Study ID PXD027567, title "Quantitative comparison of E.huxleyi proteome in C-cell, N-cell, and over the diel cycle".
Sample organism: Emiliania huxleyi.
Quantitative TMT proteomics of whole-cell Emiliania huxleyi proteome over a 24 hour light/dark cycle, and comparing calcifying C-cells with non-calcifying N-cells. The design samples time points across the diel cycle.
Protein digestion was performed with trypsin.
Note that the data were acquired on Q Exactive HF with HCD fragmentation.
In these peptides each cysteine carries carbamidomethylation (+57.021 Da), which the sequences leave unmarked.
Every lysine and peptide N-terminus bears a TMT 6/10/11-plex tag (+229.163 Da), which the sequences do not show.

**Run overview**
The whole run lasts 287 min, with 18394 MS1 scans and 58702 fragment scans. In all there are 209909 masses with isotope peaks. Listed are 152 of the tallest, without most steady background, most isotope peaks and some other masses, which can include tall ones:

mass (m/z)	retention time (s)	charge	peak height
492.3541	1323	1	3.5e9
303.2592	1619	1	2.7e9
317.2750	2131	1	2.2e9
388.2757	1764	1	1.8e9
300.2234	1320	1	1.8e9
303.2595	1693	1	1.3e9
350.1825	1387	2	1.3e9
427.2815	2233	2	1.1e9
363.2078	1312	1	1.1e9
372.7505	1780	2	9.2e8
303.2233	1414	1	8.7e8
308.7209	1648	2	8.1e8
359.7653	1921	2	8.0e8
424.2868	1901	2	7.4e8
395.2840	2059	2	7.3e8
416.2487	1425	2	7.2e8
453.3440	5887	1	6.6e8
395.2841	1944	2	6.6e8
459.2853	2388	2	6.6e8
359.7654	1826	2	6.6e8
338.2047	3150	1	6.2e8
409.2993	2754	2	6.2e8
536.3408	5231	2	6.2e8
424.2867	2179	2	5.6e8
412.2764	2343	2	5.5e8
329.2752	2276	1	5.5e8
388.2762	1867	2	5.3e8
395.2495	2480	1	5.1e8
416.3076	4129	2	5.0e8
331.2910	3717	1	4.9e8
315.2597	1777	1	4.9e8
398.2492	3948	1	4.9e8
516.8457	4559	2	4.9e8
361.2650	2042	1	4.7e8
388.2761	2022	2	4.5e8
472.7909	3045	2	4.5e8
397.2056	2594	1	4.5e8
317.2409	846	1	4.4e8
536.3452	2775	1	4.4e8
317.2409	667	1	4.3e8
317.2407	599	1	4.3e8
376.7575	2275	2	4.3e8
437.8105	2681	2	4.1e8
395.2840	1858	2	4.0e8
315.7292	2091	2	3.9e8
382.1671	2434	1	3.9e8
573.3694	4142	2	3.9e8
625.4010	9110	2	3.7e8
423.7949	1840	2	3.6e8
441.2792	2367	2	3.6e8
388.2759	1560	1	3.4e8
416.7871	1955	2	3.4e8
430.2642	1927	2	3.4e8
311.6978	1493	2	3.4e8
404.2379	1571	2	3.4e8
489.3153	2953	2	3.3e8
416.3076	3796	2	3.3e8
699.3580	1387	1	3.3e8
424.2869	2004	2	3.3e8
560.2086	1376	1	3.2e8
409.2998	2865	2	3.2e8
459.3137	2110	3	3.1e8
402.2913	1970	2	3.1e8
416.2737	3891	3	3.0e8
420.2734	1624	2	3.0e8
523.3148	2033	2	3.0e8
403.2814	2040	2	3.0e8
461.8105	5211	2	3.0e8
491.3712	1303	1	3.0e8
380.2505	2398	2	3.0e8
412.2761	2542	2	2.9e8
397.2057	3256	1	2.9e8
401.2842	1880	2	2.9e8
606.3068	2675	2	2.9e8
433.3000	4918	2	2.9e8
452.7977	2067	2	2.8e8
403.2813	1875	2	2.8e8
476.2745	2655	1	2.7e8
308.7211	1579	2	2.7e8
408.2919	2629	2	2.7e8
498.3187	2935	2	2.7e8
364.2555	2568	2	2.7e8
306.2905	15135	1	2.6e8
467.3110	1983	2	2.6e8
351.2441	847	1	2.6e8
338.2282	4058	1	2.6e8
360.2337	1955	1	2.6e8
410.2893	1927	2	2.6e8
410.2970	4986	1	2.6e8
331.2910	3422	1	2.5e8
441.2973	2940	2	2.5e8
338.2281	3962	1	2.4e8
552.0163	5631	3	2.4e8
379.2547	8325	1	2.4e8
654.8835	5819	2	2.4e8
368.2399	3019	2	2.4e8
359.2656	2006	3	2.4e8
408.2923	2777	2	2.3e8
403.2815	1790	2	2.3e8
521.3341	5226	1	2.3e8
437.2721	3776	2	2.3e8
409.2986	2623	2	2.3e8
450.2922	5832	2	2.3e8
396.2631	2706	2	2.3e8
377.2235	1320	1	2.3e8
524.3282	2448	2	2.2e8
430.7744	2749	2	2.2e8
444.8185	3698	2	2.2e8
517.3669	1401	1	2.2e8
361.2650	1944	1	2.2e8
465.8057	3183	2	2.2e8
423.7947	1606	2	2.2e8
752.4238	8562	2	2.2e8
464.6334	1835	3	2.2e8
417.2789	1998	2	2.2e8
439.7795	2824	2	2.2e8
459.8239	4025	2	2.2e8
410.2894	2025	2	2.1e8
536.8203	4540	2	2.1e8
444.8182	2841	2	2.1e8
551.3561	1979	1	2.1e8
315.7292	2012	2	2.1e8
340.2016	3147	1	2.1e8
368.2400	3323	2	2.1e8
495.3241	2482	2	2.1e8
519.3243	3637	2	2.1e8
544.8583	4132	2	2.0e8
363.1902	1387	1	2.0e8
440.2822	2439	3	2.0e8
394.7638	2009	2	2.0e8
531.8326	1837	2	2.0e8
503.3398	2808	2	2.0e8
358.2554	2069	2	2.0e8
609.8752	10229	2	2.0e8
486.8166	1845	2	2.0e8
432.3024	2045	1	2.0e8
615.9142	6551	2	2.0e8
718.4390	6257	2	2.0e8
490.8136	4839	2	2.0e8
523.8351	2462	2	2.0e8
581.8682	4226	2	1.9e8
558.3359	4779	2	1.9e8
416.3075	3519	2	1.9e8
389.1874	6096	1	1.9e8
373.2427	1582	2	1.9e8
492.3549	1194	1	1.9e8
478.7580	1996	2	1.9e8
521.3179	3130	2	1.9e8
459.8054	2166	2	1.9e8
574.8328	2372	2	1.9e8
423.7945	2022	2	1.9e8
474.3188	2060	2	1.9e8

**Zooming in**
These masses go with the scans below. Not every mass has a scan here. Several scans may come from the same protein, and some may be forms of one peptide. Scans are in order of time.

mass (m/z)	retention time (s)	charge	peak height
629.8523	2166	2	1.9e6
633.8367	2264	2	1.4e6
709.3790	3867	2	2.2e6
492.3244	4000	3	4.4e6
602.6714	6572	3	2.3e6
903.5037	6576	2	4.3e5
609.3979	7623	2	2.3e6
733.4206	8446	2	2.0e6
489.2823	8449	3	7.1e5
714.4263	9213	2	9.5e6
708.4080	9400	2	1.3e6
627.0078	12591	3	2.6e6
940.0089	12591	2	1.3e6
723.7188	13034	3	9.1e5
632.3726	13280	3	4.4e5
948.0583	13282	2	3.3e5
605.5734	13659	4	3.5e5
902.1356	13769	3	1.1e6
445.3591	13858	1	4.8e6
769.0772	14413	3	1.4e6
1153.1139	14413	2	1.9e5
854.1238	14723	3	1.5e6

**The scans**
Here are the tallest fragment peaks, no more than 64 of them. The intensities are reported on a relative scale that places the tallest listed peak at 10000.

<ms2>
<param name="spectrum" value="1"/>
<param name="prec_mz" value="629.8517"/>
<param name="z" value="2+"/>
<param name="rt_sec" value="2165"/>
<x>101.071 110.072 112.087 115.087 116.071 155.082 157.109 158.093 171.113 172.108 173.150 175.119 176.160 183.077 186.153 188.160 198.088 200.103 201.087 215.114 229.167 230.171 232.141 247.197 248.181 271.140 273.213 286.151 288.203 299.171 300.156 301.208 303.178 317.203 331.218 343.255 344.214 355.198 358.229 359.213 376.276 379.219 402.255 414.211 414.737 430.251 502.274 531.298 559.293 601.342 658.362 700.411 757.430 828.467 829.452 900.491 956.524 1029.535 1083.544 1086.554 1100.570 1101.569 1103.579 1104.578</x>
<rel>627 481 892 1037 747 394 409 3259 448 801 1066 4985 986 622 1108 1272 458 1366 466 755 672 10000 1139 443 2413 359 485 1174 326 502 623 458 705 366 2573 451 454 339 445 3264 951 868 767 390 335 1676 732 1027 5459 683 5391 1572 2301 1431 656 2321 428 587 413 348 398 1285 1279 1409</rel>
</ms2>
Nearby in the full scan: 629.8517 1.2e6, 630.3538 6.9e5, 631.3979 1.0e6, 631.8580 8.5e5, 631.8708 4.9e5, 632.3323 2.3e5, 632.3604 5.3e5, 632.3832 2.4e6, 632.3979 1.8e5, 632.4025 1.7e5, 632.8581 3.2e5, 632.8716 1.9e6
Labelled peaks:
* 175.119 = y1 +R
* 232.141 = y2 +G
* 303.178 = y3 +A
* 502.274 = y5 +AQ
* 601.342 = y6 +V
* 700.411 = y7 +V
* 829.452 = y8 +E
* 900.491 = y9 +A
* 359.213 = b1 +E
* 430.251 = b2 +A
* 559.293 = b3 +E
* 658.362 = b4 +V
* 757.430 = b5 +V
* 828.467 = b6 +A
* 956.524 = b7 +Q
* 157.109 = y1-H2O
* 158.093 = y1-NH3
* 215.114 = y2-NH3
* 286.151 = y3-NH3
* 414.211 = y4-NH3
* 331.218 = a1
* 402.255 = a2
* 531.298 = a3
* 171.113 = VA internal
* 172.108 = AQ-CO internal
* 183.077 = AE-H2O internal
* 200.103 = AQ internal
* 201.087 = AE internal
* 271.140 = AQA internal
* 299.171 = VAQ internal
* 300.156 = AEV internal
* 101.071 = Imm-Q
* 112.087 = Imm-R-NH3
* 230.171 = intact tag
Candidate sequences:
#1 EAEVVAQAGR [secure, 99%]
Protein: Protein translocase subunit SecA (EHUX00137_LOCUS13888, A0A7S3S5G9)

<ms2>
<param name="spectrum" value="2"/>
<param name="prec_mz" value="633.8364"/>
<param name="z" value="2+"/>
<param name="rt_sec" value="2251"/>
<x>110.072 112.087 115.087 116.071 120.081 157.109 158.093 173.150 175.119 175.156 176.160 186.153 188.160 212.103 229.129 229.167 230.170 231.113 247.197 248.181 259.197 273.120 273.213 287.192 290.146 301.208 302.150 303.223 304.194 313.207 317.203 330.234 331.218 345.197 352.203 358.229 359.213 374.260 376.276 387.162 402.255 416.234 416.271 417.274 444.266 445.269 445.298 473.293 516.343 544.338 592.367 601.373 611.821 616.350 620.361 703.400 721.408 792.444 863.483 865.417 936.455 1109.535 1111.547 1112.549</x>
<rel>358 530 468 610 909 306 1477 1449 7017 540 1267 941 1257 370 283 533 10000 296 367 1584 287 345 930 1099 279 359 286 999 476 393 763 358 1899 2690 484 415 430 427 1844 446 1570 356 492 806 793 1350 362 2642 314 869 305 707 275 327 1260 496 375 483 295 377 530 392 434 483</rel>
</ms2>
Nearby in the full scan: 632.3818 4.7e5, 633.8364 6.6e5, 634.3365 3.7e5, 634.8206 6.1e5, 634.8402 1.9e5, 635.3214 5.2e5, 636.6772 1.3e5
Labelled peaks:
* 175.119 = y1 +R
* 290.146 = y2 +D
* 865.417 = y8
* 936.455 = y9 +A
* 331.218 = b1 +T
* 402.255 = b2 +A
* 473.293 = b3 +A
* 620.361 = b4 +F
* 721.408 = b5 +T
* 792.444 = b6 +A
* 863.483 = b7 +A
* 157.109 = y1-H2O
* 158.093 = y1-NH3
* 273.120 = y2-NH3
* 387.162 = y3-NH3
* 703.400 = b5-H2O
* 303.223 = a1
* 374.260 = a2
* 445.298 = a3
* 592.367 = a4
* 112.087 = Imm-R-NH3
* 120.081 = Imm-F
* 230.170 = intact tag
Candidate sequences:
#1 TAAFTAANDR [secure, 99%]
Protein: Protein translocase subunit SecA (EHUX00137_LOCUS13888, A0A7S3S5G9)

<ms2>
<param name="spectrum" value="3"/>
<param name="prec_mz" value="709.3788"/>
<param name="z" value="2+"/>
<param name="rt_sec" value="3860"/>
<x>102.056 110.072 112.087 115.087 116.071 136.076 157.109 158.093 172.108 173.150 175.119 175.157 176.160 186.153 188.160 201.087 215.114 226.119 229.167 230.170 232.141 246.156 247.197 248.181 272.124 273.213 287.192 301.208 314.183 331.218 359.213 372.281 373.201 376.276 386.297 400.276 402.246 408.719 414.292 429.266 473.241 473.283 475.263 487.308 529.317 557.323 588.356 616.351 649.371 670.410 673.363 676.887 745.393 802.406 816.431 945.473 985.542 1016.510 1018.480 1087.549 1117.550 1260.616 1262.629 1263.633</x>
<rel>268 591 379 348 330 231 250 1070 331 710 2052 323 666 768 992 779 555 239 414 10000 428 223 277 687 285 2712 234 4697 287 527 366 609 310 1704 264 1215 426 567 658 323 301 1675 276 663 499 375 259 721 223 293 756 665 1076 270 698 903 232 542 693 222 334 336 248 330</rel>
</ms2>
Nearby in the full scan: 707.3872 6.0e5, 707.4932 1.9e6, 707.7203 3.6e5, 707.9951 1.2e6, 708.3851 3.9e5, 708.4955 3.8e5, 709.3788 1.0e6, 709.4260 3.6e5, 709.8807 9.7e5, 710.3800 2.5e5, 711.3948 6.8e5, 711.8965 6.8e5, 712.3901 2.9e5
Labelled peaks:
* 175.119 = y1 +R
* 232.141 = y2 +G
* 402.246 = y4 +AV
* 473.283 = y5 +A
* 673.363 = y7 +AE
* 802.406 = y8 +E
* 1018.480 = y10 +SE
* 1117.550 = y11 +V
* 301.208 = b1 +A
* 400.276 = b2 +V
* 487.308 = b3 +S
* 616.351 = b4 +E
* 745.393 = b5 +E
* 816.431 = b6 +A
* 945.473 = b7 +E
* 1016.510 = b8 +A
* 1087.549 = b9 +A
* 157.109 = y1-H2O
* 158.093 = y1-NH3
* 215.114 = y2-NH3
* 314.183 = y3-NH3
* 273.213 = a1
* 372.281 = a2
* 588.356 = a4
* 201.087 = EA internal
* 272.124 = AEA internal
* 102.056 = Imm-E
* 112.087 = Imm-R-NH3
* 230.170 = intact tag
Candidate sequences:
#1 AVSEEAEAAVGR [secure, 99%]
Protein: Protein translocase subunit SecA (EHUX00137_LOCUS13888, A0A7S3S5G9)

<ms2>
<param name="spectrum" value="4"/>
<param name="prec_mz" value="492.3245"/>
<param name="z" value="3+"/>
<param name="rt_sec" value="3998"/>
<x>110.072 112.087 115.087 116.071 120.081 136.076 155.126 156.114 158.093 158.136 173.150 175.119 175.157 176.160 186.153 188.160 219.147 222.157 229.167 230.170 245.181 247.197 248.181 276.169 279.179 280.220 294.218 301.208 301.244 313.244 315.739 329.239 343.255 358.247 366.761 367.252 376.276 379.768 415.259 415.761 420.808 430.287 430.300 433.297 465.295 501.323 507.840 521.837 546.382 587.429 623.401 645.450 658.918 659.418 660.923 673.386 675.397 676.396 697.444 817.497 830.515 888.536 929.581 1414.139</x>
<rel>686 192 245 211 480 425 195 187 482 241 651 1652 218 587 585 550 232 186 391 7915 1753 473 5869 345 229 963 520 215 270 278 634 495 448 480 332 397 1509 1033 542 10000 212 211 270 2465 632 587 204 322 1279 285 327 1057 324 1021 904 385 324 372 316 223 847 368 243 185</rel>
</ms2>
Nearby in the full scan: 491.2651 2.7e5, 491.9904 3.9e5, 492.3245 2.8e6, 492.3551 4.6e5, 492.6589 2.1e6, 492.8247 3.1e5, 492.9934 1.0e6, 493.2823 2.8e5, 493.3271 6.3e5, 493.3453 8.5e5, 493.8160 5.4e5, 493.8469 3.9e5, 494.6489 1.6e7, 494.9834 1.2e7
Labelled peaks:
* 376.276 = y1 +K
* 433.297 = y2 +G
* 546.382 = y3 +L
* 645.450 = y4 +V
* 817.497 = y6 +GD
* 888.536 = y7 +A
* 587.429 = b1 +K
* 294.218 = b1^2+
* 358.247 = b3^2+ +AG
* 830.515 = b4 +D
* 415.761 = b4^2+
* 929.581 = b5 +V
* 465.295 = b5^2+
* 521.837 = b6^2+ +L
* 230.170 = intact tag
Candidate sequences:
#1 KAGDVLGK [secure, 99%]
Protein: Rubredoxin-like domain-containing protein (EHUX00137_LOCUS26700, A0A7S3STK6)

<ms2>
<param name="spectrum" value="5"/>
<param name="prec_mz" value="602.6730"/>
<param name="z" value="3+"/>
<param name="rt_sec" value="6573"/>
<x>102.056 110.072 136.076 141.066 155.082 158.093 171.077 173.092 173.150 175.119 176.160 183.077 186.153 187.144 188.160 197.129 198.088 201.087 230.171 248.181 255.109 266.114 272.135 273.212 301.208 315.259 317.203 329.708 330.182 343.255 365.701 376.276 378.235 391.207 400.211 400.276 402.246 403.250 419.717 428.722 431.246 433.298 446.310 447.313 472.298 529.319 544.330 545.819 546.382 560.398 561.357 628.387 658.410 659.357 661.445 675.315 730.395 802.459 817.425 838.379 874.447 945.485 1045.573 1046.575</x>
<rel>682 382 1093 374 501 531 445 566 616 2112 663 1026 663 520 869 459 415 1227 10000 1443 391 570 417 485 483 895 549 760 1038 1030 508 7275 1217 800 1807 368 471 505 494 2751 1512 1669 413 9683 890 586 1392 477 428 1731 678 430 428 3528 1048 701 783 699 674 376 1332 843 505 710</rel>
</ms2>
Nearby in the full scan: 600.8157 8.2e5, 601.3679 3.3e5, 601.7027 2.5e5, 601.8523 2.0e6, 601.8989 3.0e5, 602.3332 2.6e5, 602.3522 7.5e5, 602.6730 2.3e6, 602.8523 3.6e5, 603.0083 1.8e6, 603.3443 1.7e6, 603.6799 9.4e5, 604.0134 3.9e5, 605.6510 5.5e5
Labelled peaks:
* 376.276 = y1 +K
* 447.313 = y2 +A
* 560.398 = y3 +L
* 661.445 = y4 +T
* 317.203 = b1 +S
* 431.246 = b2 +N
* 544.330 = b3 +L
* 659.357 = b4 +D
* 730.395 = b5 +A
* 817.425 = b6 +S
* 874.447 = b7 +G
* 945.485 = b8 +A
* 403.250 = a2
* 102.056 = Imm-E
* 230.171 = intact tag
Candidate sequences:
#1 SNLDASGAEATLAK [secure, 99%]
Protein: Protein translocase subunit SecA (EHUX00137_LOCUS13888, A0A7S3S5G9)
Apparently also in the isolation window: DGGSEYLVPPNAK [z=3] - y3 561.357, y4 658.410, b5 675.315, b6 838.379

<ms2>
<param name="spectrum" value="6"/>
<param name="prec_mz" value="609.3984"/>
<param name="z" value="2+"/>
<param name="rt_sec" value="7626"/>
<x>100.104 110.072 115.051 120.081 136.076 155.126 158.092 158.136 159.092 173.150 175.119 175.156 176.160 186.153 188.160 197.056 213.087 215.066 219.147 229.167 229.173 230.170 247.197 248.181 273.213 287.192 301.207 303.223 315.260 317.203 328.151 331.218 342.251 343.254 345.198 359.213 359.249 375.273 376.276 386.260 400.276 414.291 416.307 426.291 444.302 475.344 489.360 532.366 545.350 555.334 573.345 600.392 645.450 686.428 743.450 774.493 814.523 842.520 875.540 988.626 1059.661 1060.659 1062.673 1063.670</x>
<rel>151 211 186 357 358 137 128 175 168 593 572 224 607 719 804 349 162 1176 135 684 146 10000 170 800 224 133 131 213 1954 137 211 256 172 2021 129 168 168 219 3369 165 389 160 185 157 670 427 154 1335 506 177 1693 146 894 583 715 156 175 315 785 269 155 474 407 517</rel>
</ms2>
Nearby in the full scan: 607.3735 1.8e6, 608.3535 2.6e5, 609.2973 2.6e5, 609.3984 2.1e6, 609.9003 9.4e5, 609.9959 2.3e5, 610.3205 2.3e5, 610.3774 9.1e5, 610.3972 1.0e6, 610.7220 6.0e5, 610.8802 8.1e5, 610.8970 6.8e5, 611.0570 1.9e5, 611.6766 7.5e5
Labelled peaks:
* 376.276 = y1 +K
* 475.344 = y2 +V
* 532.366 = y3 +G
* 645.450 = y4 +L
* 774.493 = y5 +E
* 875.540 = y6 +T
* 343.254 = b1 +L
* 444.302 = b2 +T
* 573.345 = b3 +E
* 686.428 = b4 +L
* 743.450 = b5 +G
* 842.520 = b6 +V
* 359.249 = y1-NH3
* 426.291 = b2-H2O
* 555.334 = b3-H2O
* 315.260 = a1
* 416.307 = a2
* 545.350 = a3
* 814.523 = a6
* 600.392 = p-H2O^2+
* 230.170 = intact tag
Candidate sequences:
#1 LTELGVK [probable, 90%]
#2 ITELGVK [outside chance, 10%]
These differ only by I and L, which have the same mass.
Protein: Protein translocase subunit SecA (EHUX00137_LOCUS13888, A0A7S3S5G9)

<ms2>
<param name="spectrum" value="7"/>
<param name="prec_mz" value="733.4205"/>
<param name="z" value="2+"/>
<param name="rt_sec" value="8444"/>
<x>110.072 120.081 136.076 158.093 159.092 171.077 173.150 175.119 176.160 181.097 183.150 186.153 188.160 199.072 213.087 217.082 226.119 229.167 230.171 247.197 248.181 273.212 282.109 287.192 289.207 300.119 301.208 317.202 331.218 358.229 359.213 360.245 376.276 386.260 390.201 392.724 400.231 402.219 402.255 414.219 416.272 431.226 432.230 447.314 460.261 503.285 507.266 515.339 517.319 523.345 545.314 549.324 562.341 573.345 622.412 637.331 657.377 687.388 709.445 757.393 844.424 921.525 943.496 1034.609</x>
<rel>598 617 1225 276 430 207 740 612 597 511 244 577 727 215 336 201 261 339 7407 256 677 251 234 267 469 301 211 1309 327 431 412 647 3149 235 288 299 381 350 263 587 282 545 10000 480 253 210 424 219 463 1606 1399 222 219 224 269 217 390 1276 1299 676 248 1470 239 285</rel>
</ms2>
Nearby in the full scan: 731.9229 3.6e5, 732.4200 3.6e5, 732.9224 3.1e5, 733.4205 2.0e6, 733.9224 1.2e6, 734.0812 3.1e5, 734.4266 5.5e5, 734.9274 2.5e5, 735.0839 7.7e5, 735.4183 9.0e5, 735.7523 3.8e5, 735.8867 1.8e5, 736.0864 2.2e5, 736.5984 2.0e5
Labelled peaks:
* 376.276 = y1 +K
* 523.345 = y2 +F
* 622.412 = y3 +V
* 709.445 = y4 +S
* 921.525 = y6 +PD
* 1034.609 = y7 +I
* 317.202 = b1 +S
* 432.230 = b2 +D
* 545.314 = b3 +I
* 757.393 = b5 +PD
* 844.424 = b6 +S
* 943.496 = b7 +V
* 414.219 = b2-H2O
* 289.207 = a1
* 517.319 = a3
* 213.087 = PD internal
* 282.109 = PDS-H2O internal
* 300.119 = PDS internal
* 120.081 = Imm-F
* 230.171 = intact tag
Candidate sequences:
#1 SDIPDSVFK [secure, 99%]
Protein: Protein translocase subunit SecA (EHUX00137_LOCUS13888, A0A7S3S5G9)

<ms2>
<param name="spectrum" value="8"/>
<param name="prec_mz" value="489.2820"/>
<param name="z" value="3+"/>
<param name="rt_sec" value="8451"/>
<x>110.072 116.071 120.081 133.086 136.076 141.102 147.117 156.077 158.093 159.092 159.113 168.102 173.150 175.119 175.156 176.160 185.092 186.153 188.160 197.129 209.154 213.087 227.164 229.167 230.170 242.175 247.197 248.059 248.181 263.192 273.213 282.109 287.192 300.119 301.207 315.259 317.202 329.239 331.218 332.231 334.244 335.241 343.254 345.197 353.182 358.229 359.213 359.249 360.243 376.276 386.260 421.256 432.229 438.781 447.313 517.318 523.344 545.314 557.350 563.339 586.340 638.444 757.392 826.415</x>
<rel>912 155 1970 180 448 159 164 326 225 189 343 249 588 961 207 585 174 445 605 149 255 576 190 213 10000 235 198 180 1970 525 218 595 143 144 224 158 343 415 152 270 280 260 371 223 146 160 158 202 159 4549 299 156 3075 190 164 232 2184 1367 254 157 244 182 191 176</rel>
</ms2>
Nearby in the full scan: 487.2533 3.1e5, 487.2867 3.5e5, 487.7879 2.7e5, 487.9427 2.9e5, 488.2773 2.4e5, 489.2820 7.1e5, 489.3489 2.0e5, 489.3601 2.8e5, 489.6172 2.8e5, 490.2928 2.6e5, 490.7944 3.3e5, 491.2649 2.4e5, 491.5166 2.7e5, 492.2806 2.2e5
The same neutral mass as scan 7, in a different charge state and at about the same time. The peaks in common include that scan's b1, b2, b3, b5, y1 and y2.
Labelled peaks:
* 376.276 = y1 +K
* 523.344 = y2 +F
* 317.202 = b1 +S
* 432.229 = b2 +D
* 545.314 = b3 +I
* 757.392 = b5 +PD
* 359.249 = y1-NH3
* 826.415 = b6-H2O
* 517.318 = a3
* 282.109 = PDS-H2O internal
* 300.119 = PDS internal
* 120.081 = Imm-F
* 230.170 = intact tag
Candidate sequences:
#1 SDIPDSVFK [secure, 98%]
Protein: Protein translocase subunit SecA (EHUX00137_LOCUS13888, A0A7S3S5G9)

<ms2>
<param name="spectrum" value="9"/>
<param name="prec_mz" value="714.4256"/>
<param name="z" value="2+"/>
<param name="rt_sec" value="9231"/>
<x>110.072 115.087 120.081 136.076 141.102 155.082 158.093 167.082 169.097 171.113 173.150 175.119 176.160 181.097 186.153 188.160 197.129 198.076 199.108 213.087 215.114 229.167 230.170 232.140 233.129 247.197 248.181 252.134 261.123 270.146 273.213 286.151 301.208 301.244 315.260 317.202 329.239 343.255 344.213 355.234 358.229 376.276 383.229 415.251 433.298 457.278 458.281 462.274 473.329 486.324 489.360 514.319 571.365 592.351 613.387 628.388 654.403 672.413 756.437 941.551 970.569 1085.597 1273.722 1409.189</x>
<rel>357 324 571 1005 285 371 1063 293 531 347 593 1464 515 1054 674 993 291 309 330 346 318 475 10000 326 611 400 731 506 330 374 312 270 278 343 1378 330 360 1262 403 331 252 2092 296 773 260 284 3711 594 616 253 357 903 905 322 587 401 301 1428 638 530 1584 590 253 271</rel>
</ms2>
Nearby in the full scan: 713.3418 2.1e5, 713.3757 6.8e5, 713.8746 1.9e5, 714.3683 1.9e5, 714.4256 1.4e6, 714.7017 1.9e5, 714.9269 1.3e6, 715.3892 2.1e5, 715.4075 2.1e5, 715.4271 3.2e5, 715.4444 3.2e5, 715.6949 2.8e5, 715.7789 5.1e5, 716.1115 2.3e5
Labelled peaks:
* 175.119 = y1 +R
* 232.140 = y2 +G
* 457.278 = y8^2+
* 970.569 = y9 +G
* 1085.597 = y10 +D
* 343.255 = b1 +I
* 458.281 = b2 +D
* 756.437 = b5 +GQL
* 158.093 = y1-NH3
* 215.114 = y2-NH3
* 286.151 = y3-NH3
* 315.260 = a1
* 230.170 = intact tag
Candidate sequences:
#1 IDGQLRGRAGR [favoured, 80%]
Protein: Protein translocase subunit SecA (EHUX00137_LOCUS13888, A0A7S3S5G9), if the peptide is right

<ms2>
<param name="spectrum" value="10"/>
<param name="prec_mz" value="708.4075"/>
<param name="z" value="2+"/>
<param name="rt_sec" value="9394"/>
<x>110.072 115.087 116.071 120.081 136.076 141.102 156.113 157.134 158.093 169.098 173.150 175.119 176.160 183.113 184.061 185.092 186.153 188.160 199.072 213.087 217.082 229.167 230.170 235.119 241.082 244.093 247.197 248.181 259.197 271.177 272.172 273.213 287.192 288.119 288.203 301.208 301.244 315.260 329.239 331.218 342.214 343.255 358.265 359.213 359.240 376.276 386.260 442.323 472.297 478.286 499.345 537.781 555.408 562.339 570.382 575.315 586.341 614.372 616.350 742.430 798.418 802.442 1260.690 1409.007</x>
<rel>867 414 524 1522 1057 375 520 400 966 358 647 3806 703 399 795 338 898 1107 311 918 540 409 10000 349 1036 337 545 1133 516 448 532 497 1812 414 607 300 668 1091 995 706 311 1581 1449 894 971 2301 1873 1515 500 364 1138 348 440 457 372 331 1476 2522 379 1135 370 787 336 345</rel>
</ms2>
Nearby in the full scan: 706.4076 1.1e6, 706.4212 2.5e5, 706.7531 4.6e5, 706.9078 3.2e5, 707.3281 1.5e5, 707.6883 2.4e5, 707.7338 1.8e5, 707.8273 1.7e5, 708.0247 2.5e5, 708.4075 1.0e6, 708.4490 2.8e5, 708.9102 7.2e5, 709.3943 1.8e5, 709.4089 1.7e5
Labelled peaks:
* 175.119 = y1 +R
* 288.203 = y2 +I
* 359.240 = y3 +A
* 575.315 = y5 +SE
* 802.442 = y7 +QV
* 287.192 = b1 +G
* 386.260 = b2 +V
* 499.345 = b3 +L
* 614.372 = b4 +D
* 742.430 = b5 +Q
* 158.093 = y1-NH3
* 271.177 = y2-NH3
* 342.214 = y3-NH3
* 259.197 = a1
* 358.265 = a2
* 288.119 = SEA internal
* 230.170 = intact tag
Candidate sequences:
#1 GVLDQVSEAIR [secure, 99%]
Protein: Protein translocase subunit SecA (EHUX00137_LOCUS13888, A0A7S3S5G9)

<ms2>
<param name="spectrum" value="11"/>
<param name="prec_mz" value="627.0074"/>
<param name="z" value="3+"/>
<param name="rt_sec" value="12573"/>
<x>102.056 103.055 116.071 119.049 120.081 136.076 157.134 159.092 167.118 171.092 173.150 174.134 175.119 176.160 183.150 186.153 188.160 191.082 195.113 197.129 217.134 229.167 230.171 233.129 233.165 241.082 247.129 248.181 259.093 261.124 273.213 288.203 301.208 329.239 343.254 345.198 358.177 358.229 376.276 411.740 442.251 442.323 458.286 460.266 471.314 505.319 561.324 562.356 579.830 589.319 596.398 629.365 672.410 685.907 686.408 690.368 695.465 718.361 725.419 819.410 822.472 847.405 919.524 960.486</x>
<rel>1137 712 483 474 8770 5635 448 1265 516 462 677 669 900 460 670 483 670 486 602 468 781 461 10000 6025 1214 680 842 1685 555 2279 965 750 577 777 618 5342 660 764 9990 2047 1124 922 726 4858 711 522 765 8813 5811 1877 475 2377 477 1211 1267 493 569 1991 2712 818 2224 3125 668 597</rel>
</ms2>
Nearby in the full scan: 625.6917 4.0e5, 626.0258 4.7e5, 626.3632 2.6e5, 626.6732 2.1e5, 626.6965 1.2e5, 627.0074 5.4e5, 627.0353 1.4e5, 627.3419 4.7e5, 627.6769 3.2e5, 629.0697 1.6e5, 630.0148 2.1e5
Labelled peaks:
* 376.276 = y1 +K
* 562.356 = y2 +W
* 725.419 = y3 +Y
* 822.472 = y4 +P
* 411.740 = y4^2+
* 919.524 = y5 +P
* 460.266 = y5^2+
* 345.198 = b1 +D
* 442.251 = b2 +P
* 589.319 = b3 +F
* 718.361 = b4 +E
* 847.405 = b5 +E
* 960.486 = b6 +L
* 561.324 = a3
* 690.368 = a4
* 819.410 = a5
* 167.118 = PP-CO internal
* 195.113 = PP internal
* 233.129 = PY-CO internal
* 241.082 = EE-H2O internal
* 259.093 = EE internal
* 261.124 = PY internal
* 358.177 = PPY internal
* 102.056 = Imm-E
* 120.081 = Imm-F
* 136.076 = Imm-Y
* 159.092 = Imm-W
* 230.171 = intact tag
Candidate sequences:
#1 DPFEELPPYWK [secure, 99%]
Protein: Rubredoxin-like domain-containing protein (EHUX00137_LOCUS26700, A0A7S3STK6)

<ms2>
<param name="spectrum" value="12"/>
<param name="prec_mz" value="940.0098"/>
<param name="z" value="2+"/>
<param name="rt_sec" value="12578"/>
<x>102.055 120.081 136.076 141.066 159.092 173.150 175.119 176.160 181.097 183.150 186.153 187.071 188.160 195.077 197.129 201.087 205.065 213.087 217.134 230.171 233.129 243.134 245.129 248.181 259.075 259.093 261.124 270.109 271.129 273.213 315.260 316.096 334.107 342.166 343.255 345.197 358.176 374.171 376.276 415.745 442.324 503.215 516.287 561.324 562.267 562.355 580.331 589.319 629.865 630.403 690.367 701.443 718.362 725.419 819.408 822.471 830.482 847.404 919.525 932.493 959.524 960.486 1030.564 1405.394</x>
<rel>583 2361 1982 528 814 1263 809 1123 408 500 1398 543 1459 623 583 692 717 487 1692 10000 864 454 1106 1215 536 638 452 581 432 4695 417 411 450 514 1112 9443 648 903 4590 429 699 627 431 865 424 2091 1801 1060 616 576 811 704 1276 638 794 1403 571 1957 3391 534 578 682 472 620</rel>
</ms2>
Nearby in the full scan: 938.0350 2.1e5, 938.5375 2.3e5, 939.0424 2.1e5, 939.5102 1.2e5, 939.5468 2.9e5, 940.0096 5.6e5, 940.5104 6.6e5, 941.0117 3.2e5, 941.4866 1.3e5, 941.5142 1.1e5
The same neutral mass as scan 11, in a different charge state and at about the same time. Shared peaks include scan 11's b4, b5, b6, y1, y2, y3, y4 and y5.
Labelled peaks:
* 376.276 = y1 +K
* 562.355 = y2 +W
* 725.419 = y3 +Y
* 822.471 = y4 +P
* 919.525 = y5 +P
* 345.197 = b1 +D
* 589.319 = b3 +PF
* 718.362 = b4 +E
* 847.404 = b5 +E
* 960.486 = b6 +L
* 561.324 = a3
* 690.367 = a4
* 819.408 = a5
* 932.493 = a6
* 358.176 = PPY internal
* 374.171 = PFE internal
* 503.215 = PFEE internal
* 102.055 = Imm-E
* 120.081 = Imm-F
* 136.076 = Imm-Y
* 159.092 = Imm-W
* 230.171 = intact tag
Candidate sequences:
#1 DPFEELPPYWK [secure, 99%]
Protein: Rubredoxin-like domain-containing protein (EHUX00137_LOCUS26700, A0A7S3STK6)

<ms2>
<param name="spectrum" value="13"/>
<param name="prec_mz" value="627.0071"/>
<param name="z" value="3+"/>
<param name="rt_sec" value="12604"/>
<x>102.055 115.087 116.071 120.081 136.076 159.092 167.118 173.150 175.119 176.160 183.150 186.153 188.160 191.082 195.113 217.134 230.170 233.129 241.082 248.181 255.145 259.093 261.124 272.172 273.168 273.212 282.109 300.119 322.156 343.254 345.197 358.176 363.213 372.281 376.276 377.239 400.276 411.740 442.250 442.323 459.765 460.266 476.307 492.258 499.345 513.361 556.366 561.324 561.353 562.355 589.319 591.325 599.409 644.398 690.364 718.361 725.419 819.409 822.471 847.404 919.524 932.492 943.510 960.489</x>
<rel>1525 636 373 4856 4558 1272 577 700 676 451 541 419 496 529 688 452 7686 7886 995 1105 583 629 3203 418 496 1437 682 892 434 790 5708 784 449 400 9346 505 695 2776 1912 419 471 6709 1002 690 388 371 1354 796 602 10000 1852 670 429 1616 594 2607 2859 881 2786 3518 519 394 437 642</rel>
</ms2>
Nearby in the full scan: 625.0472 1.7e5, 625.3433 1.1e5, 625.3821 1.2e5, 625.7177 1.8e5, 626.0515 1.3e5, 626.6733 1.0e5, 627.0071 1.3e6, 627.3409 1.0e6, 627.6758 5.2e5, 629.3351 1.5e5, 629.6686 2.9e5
Same precursor as scan 11. Shared peaks include scan 11's b6, y1, y2, y3, y4, y4^2+, y5 and y5^2+.
Labelled peaks:
* 376.276 = y1 +K
* 562.355 = y2 +W
* 725.419 = y3 +Y
* 363.213 = y3^2+
* 822.471 = y4 +P
* 411.740 = y4^2+
* 919.524 = y5 +P
* 460.266 = y5^2+
* 345.197 = b1 +D
* 442.250 = b2 +P
* 589.319 = b3 +F
* 718.361 = b4 +E
* 847.404 = b5 +E
* 960.489 = b6 +L
* 273.168 = y2-NH3^2+
* 561.324 = a3
* 690.364 = a4
* 819.409 = a5
* 932.492 = a6
* 167.118 = PP-CO internal
* 195.113 = PP internal
* 233.129 = PY-CO internal
* 241.082 = EE-H2O internal
* 259.093 = EE internal
* 261.124 = PY internal
* 358.176 = PPY internal
* 102.055 = Imm-E
* 120.081 = Imm-F
* 136.076 = Imm-Y
* 159.092 = Imm-W
* 230.170 = intact tag
Candidate sequences:
#1 DPFEELPPYWK [secure, 99%]
Protein: Rubredoxin-like domain-containing protein (EHUX00137_LOCUS26700, A0A7S3STK6)

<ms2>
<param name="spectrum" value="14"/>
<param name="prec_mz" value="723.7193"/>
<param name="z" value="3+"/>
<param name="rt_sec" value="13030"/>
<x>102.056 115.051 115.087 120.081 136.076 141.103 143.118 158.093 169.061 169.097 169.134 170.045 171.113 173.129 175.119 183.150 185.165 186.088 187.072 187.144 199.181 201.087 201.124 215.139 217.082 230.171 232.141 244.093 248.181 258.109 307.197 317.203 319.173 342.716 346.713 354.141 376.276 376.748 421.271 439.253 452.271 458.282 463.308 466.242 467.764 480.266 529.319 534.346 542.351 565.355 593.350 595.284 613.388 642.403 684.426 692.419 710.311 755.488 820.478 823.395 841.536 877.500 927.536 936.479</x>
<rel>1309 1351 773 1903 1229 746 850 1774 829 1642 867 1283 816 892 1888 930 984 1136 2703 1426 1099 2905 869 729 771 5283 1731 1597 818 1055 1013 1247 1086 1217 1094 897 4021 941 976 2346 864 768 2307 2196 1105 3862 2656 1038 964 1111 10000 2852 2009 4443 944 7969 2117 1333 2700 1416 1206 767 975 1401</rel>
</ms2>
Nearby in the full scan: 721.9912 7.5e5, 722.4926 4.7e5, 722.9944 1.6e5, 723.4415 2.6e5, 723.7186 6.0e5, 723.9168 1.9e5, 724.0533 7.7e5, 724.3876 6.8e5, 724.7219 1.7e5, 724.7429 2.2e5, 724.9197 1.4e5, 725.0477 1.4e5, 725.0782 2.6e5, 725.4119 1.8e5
Labelled peaks:
* 175.119 = y1 +R
* 232.141 = y2 +G
* 319.173 = y3 +S
* 466.242 = y4 +F
* 595.284 = y5 +E
* 710.311 = y6 +D
* 823.395 = y7 +I
* 936.479 = y8 +I
* 317.203 = b1 +S
* 480.266 = b2 +Y
* 593.350 = b3 +L
* 692.419 = b4 +V
* 820.478 = b5 +Q
* 877.500 = b6 +G
* 158.093 = y1-NH3
* 452.271 = a2
* 565.355 = a3
* 115.051 = GG internal
* 143.118 = AV-CO internal
* 169.061 = GE-H2O internal
* 171.113 = AV internal
* 186.088 = QG internal
* 187.072 = GE internal
* 201.087 = EA internal
* 244.093 = GGE internal
* 258.109 = GEA internal
* 102.056 = Imm-E
* 120.081 = Imm-F
* 136.076 = Imm-Y
* 230.171 = intact tag
Candidate sequences:
#1 SYLVQGGEAVIIDEFSGR [secure, 99%]
Protein: Protein translocase subunit SecA (EHUX00137_LOCUS13888, A0A7S3S5G9)

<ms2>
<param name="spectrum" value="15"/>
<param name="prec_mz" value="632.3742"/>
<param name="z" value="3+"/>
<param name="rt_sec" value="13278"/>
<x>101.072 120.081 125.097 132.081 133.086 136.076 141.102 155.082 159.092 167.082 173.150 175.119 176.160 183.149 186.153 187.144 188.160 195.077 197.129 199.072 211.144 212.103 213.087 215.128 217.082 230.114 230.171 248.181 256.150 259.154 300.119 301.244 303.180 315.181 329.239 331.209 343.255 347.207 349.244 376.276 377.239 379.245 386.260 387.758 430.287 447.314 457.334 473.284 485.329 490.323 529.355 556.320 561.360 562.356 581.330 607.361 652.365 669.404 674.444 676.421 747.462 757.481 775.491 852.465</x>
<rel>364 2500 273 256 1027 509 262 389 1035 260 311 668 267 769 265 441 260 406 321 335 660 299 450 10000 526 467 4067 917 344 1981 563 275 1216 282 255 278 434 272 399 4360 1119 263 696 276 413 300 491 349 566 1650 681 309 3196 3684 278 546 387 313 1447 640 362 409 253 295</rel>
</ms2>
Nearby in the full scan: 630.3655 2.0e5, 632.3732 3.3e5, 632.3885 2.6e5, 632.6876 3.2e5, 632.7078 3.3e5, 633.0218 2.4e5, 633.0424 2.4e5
Labelled peaks:
* 376.276 = y1 +K
* 562.356 = y2 +W
* 377.239 = b1 +F
* 490.323 = b2 +L
* 561.360 = b3 +A
* 674.444 = b4 +L
* 775.491 = b5 +T
* 757.481 = b5-H2O
* 349.244 = a1
* 101.072 = Imm-Q
* 120.081 = Imm-F
* 159.092 = Imm-W
* 230.171 = intact tag
Candidate sequences:
#1 FLALTQTDTLWK [probable, 95%]
Protein: Protein translocase subunit SecA (EHUX00137_LOCUS13888, A0A7S3S5G9)

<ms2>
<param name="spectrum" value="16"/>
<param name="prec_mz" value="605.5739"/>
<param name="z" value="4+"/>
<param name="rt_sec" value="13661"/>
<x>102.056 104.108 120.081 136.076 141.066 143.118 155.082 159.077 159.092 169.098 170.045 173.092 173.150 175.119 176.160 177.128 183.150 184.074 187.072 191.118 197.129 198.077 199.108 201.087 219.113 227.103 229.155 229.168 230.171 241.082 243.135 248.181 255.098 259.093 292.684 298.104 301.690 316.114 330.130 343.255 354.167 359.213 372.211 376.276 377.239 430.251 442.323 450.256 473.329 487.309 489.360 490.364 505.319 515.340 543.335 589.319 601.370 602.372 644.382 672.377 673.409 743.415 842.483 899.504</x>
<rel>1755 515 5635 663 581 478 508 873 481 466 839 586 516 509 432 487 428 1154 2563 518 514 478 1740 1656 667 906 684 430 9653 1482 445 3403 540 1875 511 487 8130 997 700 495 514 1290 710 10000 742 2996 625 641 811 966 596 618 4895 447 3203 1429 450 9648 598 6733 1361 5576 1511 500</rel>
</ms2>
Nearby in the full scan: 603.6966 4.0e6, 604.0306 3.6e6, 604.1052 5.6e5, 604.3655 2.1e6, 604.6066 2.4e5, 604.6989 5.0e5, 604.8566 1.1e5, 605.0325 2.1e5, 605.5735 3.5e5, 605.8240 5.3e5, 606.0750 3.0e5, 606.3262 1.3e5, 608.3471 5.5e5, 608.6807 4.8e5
Labelled peaks:
* 376.276 = y1 +K
* 505.319 = y2 +E
* 602.372 = y3 +P
* 301.690 = y3^2+
* 673.409 = y4 +A
* 359.213 = b1 +E
* 430.251 = b2 +A
* 543.335 = b3 +L
* 672.377 = b4 +E
* 743.415 = b5 +A
* 842.483 = b6 +V
* 899.504 = b7 +G
* 487.309 = y2-H2O
* 292.684 = y3-H2O^2+
* 515.340 = a3
* 644.382 = a4
* 159.077 = GE-CO internal
* 169.098 = AP internal
* 173.092 = EA-CO internal
* 187.072 = GE internal
* 191.118 = FA-CO internal
* 199.108 = PE-CO internal
* 201.087 = EA internal
* 219.113 = FA internal
* 227.103 = PE internal
* 241.082 = EE-H2O internal
* 243.135 = LE internal
* 259.093 = EE internal
* 298.104 = GEE-H2O internal
* 316.114 = GEE internal
* 330.130 = AEE internal
* 102.056 = Imm-E
* 120.081 = Imm-F
* 230.171 = intact tag
Candidate sequences:
#1 EALEAVGEEFAEELAPEK [secure, 99%]
Protein: Protein translocase subunit SecA (EHUX00137_LOCUS13888, A0A7S3S5G9)

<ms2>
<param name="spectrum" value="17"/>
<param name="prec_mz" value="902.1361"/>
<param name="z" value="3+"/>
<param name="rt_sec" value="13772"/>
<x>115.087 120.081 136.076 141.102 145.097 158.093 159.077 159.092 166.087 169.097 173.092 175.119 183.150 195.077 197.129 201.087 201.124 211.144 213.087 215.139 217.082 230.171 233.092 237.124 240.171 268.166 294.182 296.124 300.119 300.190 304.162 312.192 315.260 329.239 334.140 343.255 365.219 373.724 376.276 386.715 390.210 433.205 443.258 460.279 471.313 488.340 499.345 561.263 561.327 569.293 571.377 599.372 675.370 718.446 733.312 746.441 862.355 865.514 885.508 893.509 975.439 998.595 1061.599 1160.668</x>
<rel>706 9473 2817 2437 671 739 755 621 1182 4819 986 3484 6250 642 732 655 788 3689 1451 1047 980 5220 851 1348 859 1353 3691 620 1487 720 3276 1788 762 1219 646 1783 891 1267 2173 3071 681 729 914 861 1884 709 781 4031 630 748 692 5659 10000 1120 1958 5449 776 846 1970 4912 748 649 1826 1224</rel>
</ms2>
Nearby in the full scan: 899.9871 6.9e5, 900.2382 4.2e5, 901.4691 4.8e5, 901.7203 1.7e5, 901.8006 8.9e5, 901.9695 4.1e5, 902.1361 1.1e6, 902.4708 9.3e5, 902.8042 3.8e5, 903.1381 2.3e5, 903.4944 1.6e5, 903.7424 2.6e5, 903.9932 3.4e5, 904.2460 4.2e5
Labelled peaks:
* 175.119 = y1 +R
* 304.162 = y2 +E
* 433.205 = y3 +E
* 561.263 = y5 +GA
* 733.312 = y7 +GD
* 862.355 = y8 +E
* 975.439 = y9 +L
* 343.255 = b1 +L
* 471.313 = b2 +Q
* 599.372 = b3 +Q
* 746.441 = b4 +F
* 893.509 = b5 +F
* 1061.599 = b7 +PA
* 1160.668 = b8 +V
* 158.093 = y1-NH3
* 315.260 = a1
* 571.377 = a3
* 718.446 = a4
* 865.514 = a5
* 268.166 = PAV internal
* 294.182 = PLT-H2O internal
* 312.192 = PLT internal
* 365.219 = PAVP internal
* 569.293 = PLTAAD internal
* 120.081 = Imm-F
* 230.171 = intact tag
Candidate sequences:
#1 LQQFFPAVPLTAADLEGDGAEER picked at isotope +1 [secure, 99%]
Protein: Protein translocase subunit SecA (EHUX00137_LOCUS13888, A0A7S3S5G9)

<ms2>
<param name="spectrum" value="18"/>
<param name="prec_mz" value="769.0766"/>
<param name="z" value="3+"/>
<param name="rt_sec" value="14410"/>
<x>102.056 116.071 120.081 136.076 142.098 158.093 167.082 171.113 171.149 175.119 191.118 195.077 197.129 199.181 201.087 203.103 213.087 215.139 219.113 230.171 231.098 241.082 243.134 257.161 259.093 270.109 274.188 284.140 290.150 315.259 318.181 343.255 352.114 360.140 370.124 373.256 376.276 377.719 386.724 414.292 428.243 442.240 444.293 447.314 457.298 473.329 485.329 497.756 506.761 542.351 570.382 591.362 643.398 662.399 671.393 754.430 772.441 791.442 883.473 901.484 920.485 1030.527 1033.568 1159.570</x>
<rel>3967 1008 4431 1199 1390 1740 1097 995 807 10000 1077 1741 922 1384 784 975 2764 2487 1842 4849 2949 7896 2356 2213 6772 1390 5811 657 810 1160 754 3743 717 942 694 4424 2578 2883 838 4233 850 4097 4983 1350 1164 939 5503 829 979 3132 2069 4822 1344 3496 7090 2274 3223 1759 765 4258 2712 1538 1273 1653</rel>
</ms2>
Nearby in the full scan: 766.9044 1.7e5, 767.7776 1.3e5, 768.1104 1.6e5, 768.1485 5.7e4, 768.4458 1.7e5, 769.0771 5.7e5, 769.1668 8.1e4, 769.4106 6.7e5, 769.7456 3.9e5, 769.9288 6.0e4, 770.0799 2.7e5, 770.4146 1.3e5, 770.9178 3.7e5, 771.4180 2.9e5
Labelled peaks:
* 175.119 = y1 +R
* 274.188 = y2 +V
* 373.256 = y3 +V
* 444.293 = y4 +A
* 591.362 = y5 +F
* 662.399 = y6 +A
* 791.442 = y7 +E
* 920.485 = y8 +E
* 1033.568 = y9 +L
* 343.255 = b1 +L
* 414.292 = b2 +A
* 485.329 = b3 +A
* 542.351 = b4 +G
* 671.393 = b5 +E
* 772.441 = b6 +T
* 901.484 = b7 +E
* 1030.527 = b8 +E
* 1159.570 = b9 +E
* 158.093 = y1-NH3
* 257.161 = y2-NH3
* 754.430 = b6-H2O
* 883.473 = b7-H2O
* 315.259 = a1
* 643.398 = a5
* 171.113 = AV internal
* 191.118 = AF-CO internal
* 201.087 = EA internal
* 203.103 = ET-CO internal
* 213.087 = ET-H2O internal
* 215.139 = EL-CO internal
* 219.113 = AF internal
* 231.098 = ET internal
* 241.082 = EE-H2O internal
* 243.134 = EL internal
* 259.093 = EE internal
* 290.150 = AFA internal
* 318.181 = FAV internal
* 360.140 = ETE internal
* 102.056 = Imm-E
* 120.081 = Imm-F
* 230.171 = intact tag
Candidate sequences:
#1 LAAGETEEELLEEAFAVVR [secure, 99%]
Protein: Protein translocase subunit SecA (EHUX00137_LOCUS13888, A0A7S3S5G9)

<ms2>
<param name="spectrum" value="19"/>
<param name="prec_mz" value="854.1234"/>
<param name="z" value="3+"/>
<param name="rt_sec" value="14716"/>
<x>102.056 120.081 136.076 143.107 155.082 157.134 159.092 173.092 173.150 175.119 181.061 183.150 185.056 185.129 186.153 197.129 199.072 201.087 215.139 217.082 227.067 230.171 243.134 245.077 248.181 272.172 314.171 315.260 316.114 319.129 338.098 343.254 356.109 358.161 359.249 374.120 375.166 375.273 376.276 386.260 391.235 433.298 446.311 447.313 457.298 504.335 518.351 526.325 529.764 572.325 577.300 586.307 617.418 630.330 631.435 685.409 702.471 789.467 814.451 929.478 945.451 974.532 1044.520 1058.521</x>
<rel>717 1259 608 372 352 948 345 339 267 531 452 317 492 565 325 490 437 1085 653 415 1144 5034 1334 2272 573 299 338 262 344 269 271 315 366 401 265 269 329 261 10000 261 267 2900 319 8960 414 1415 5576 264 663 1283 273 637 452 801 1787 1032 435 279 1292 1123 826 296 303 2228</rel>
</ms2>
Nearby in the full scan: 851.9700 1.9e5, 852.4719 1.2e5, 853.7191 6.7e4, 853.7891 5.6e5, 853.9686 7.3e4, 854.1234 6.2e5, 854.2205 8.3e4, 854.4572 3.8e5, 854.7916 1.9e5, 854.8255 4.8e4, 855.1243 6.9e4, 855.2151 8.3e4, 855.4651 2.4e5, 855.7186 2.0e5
Labelled peaks:
* 376.276 = y1 +K
* 447.313 = y2 +A
* 518.351 = y3 +A
* 631.435 = y4 +L
* 702.471 = y5 +A
* 343.254 = b1 +I
* 457.298 = b2 +N
* 572.325 = b3 +D
* 685.409 = b4 +L
* 814.451 = b5 +E
* 929.478 = b6 +D
* 1058.521 = b7 +E
* 359.249 = y1-NH3
* 315.260 = a1
* 157.134 = AL-CO internal
* 173.092 = EA-CO internal
* 185.129 = AL internal
* 201.087 = EA internal
* 215.139 = LE-CO internal
* 217.082 = ED-CO internal
* 227.067 = ED-H2O internal
* 243.134 = LE internal
* 245.077 = ED internal
* 314.171 = IEA internal
* 316.114 = DEA internal
* 356.109 = EDE-H2O internal
* 358.161 = DLE internal
* 374.120 = EDE internal
* 102.056 = Imm-E
* 230.171 = intact tag
Candidate sequences:
#1 INDLEDEIEALEDEALAAK picked at isotope +1 [secure, 99%]
Protein: Protein translocase subunit SecA (EHUX00137_LOCUS13888, A0A7S3S5G9)

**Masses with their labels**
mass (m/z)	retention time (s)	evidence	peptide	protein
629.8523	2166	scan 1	EAEVVAQAGR	Protein translocase subunit SecA (A0A7S3S5G9)
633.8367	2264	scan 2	TAAFTAANDR	Protein translocase subunit SecA (A0A7S3S5G9)
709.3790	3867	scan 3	AVSEEAEAAVGR	Protein translocase subunit SecA (A0A7S3S5G9)
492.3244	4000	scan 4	KAGDVLGK	Rubredoxin-like domain-containing protein (A0A7S3STK6)
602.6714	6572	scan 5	SNLDASGAEATLAK	Protein translocase subunit SecA (A0A7S3S5G9)
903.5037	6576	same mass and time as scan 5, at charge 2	SNLDASGAEATLAK	Protein translocase subunit SecA (A0A7S3S5G9)
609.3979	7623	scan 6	LTELGVK	Protein translocase subunit SecA (A0A7S3S5G9)
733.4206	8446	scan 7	SDIPDSVFK	Protein translocase subunit SecA (A0A7S3S5G9)
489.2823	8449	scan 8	SDIPDSVFK	Protein translocase subunit SecA (A0A7S3S5G9)
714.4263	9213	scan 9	IDGQLRGRAGR (uncertain)	Protein translocase subunit SecA (A0A7S3S5G9), if the peptide is right
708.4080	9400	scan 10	GVLDQVSEAIR	Protein translocase subunit SecA (A0A7S3S5G9)
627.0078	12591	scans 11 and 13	DPFEELPPYWK	Rubredoxin-like domain-containing protein (A0A7S3STK6)
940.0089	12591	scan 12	DPFEELPPYWK	Rubredoxin-like domain-containing protein (A0A7S3STK6)
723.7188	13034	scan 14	SYLVQGGEAVIIDEFSGR	Protein translocase subunit SecA (A0A7S3S5G9)
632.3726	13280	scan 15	FLALTQTDTLWK	Protein translocase subunit SecA (A0A7S3S5G9)
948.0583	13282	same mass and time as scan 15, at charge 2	FLALTQTDTLWK	Protein translocase subunit SecA (A0A7S3S5G9)
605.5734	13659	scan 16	EALEAVGEEFAEELAPEK	Protein translocase subunit SecA (A0A7S3S5G9)
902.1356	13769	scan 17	LQQFFPAVPLTAADLEGDGAEER picked at isotope +1	Protein translocase subunit SecA (A0A7S3S5G9)
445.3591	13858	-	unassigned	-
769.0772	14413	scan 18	LAAGETEEELLEEAFAVVR	Protein translocase subunit SecA (A0A7S3S5G9)
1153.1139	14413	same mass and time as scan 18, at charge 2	LAAGETEEELLEEAFAVVR	Protein translocase subunit SecA (A0A7S3S5G9)
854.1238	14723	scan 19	INDLEDEIEALEDEALAAK picked at isotope +1	Protein translocase subunit SecA (A0A7S3S5G9)

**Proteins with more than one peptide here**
- Scans 1, 2, 3, 5, 6, 7, 8, 10, 14, 15, 16, 17, 18 and 19: 13 peptides of Protein translocase subunit SecA (EHUX00137_LOCUS13888, A0A7S3S5G9). These scans cover residues 60-70, 85-94, 106-124, 132-150, 385-402, 481-489, 529-535, 549-558, 613-624, 677-694, 841-877 and 907-918 of its 978 residues. Scan 9 may belong here too.
- Scans 4, 11, 12 and 13: 2 peptides of Rubredoxin-like domain-containing protein (EHUX00137_LOCUS26700, A0A7S3STK6). These scans cover residues 82-92 and 106-113 of its 140 residues.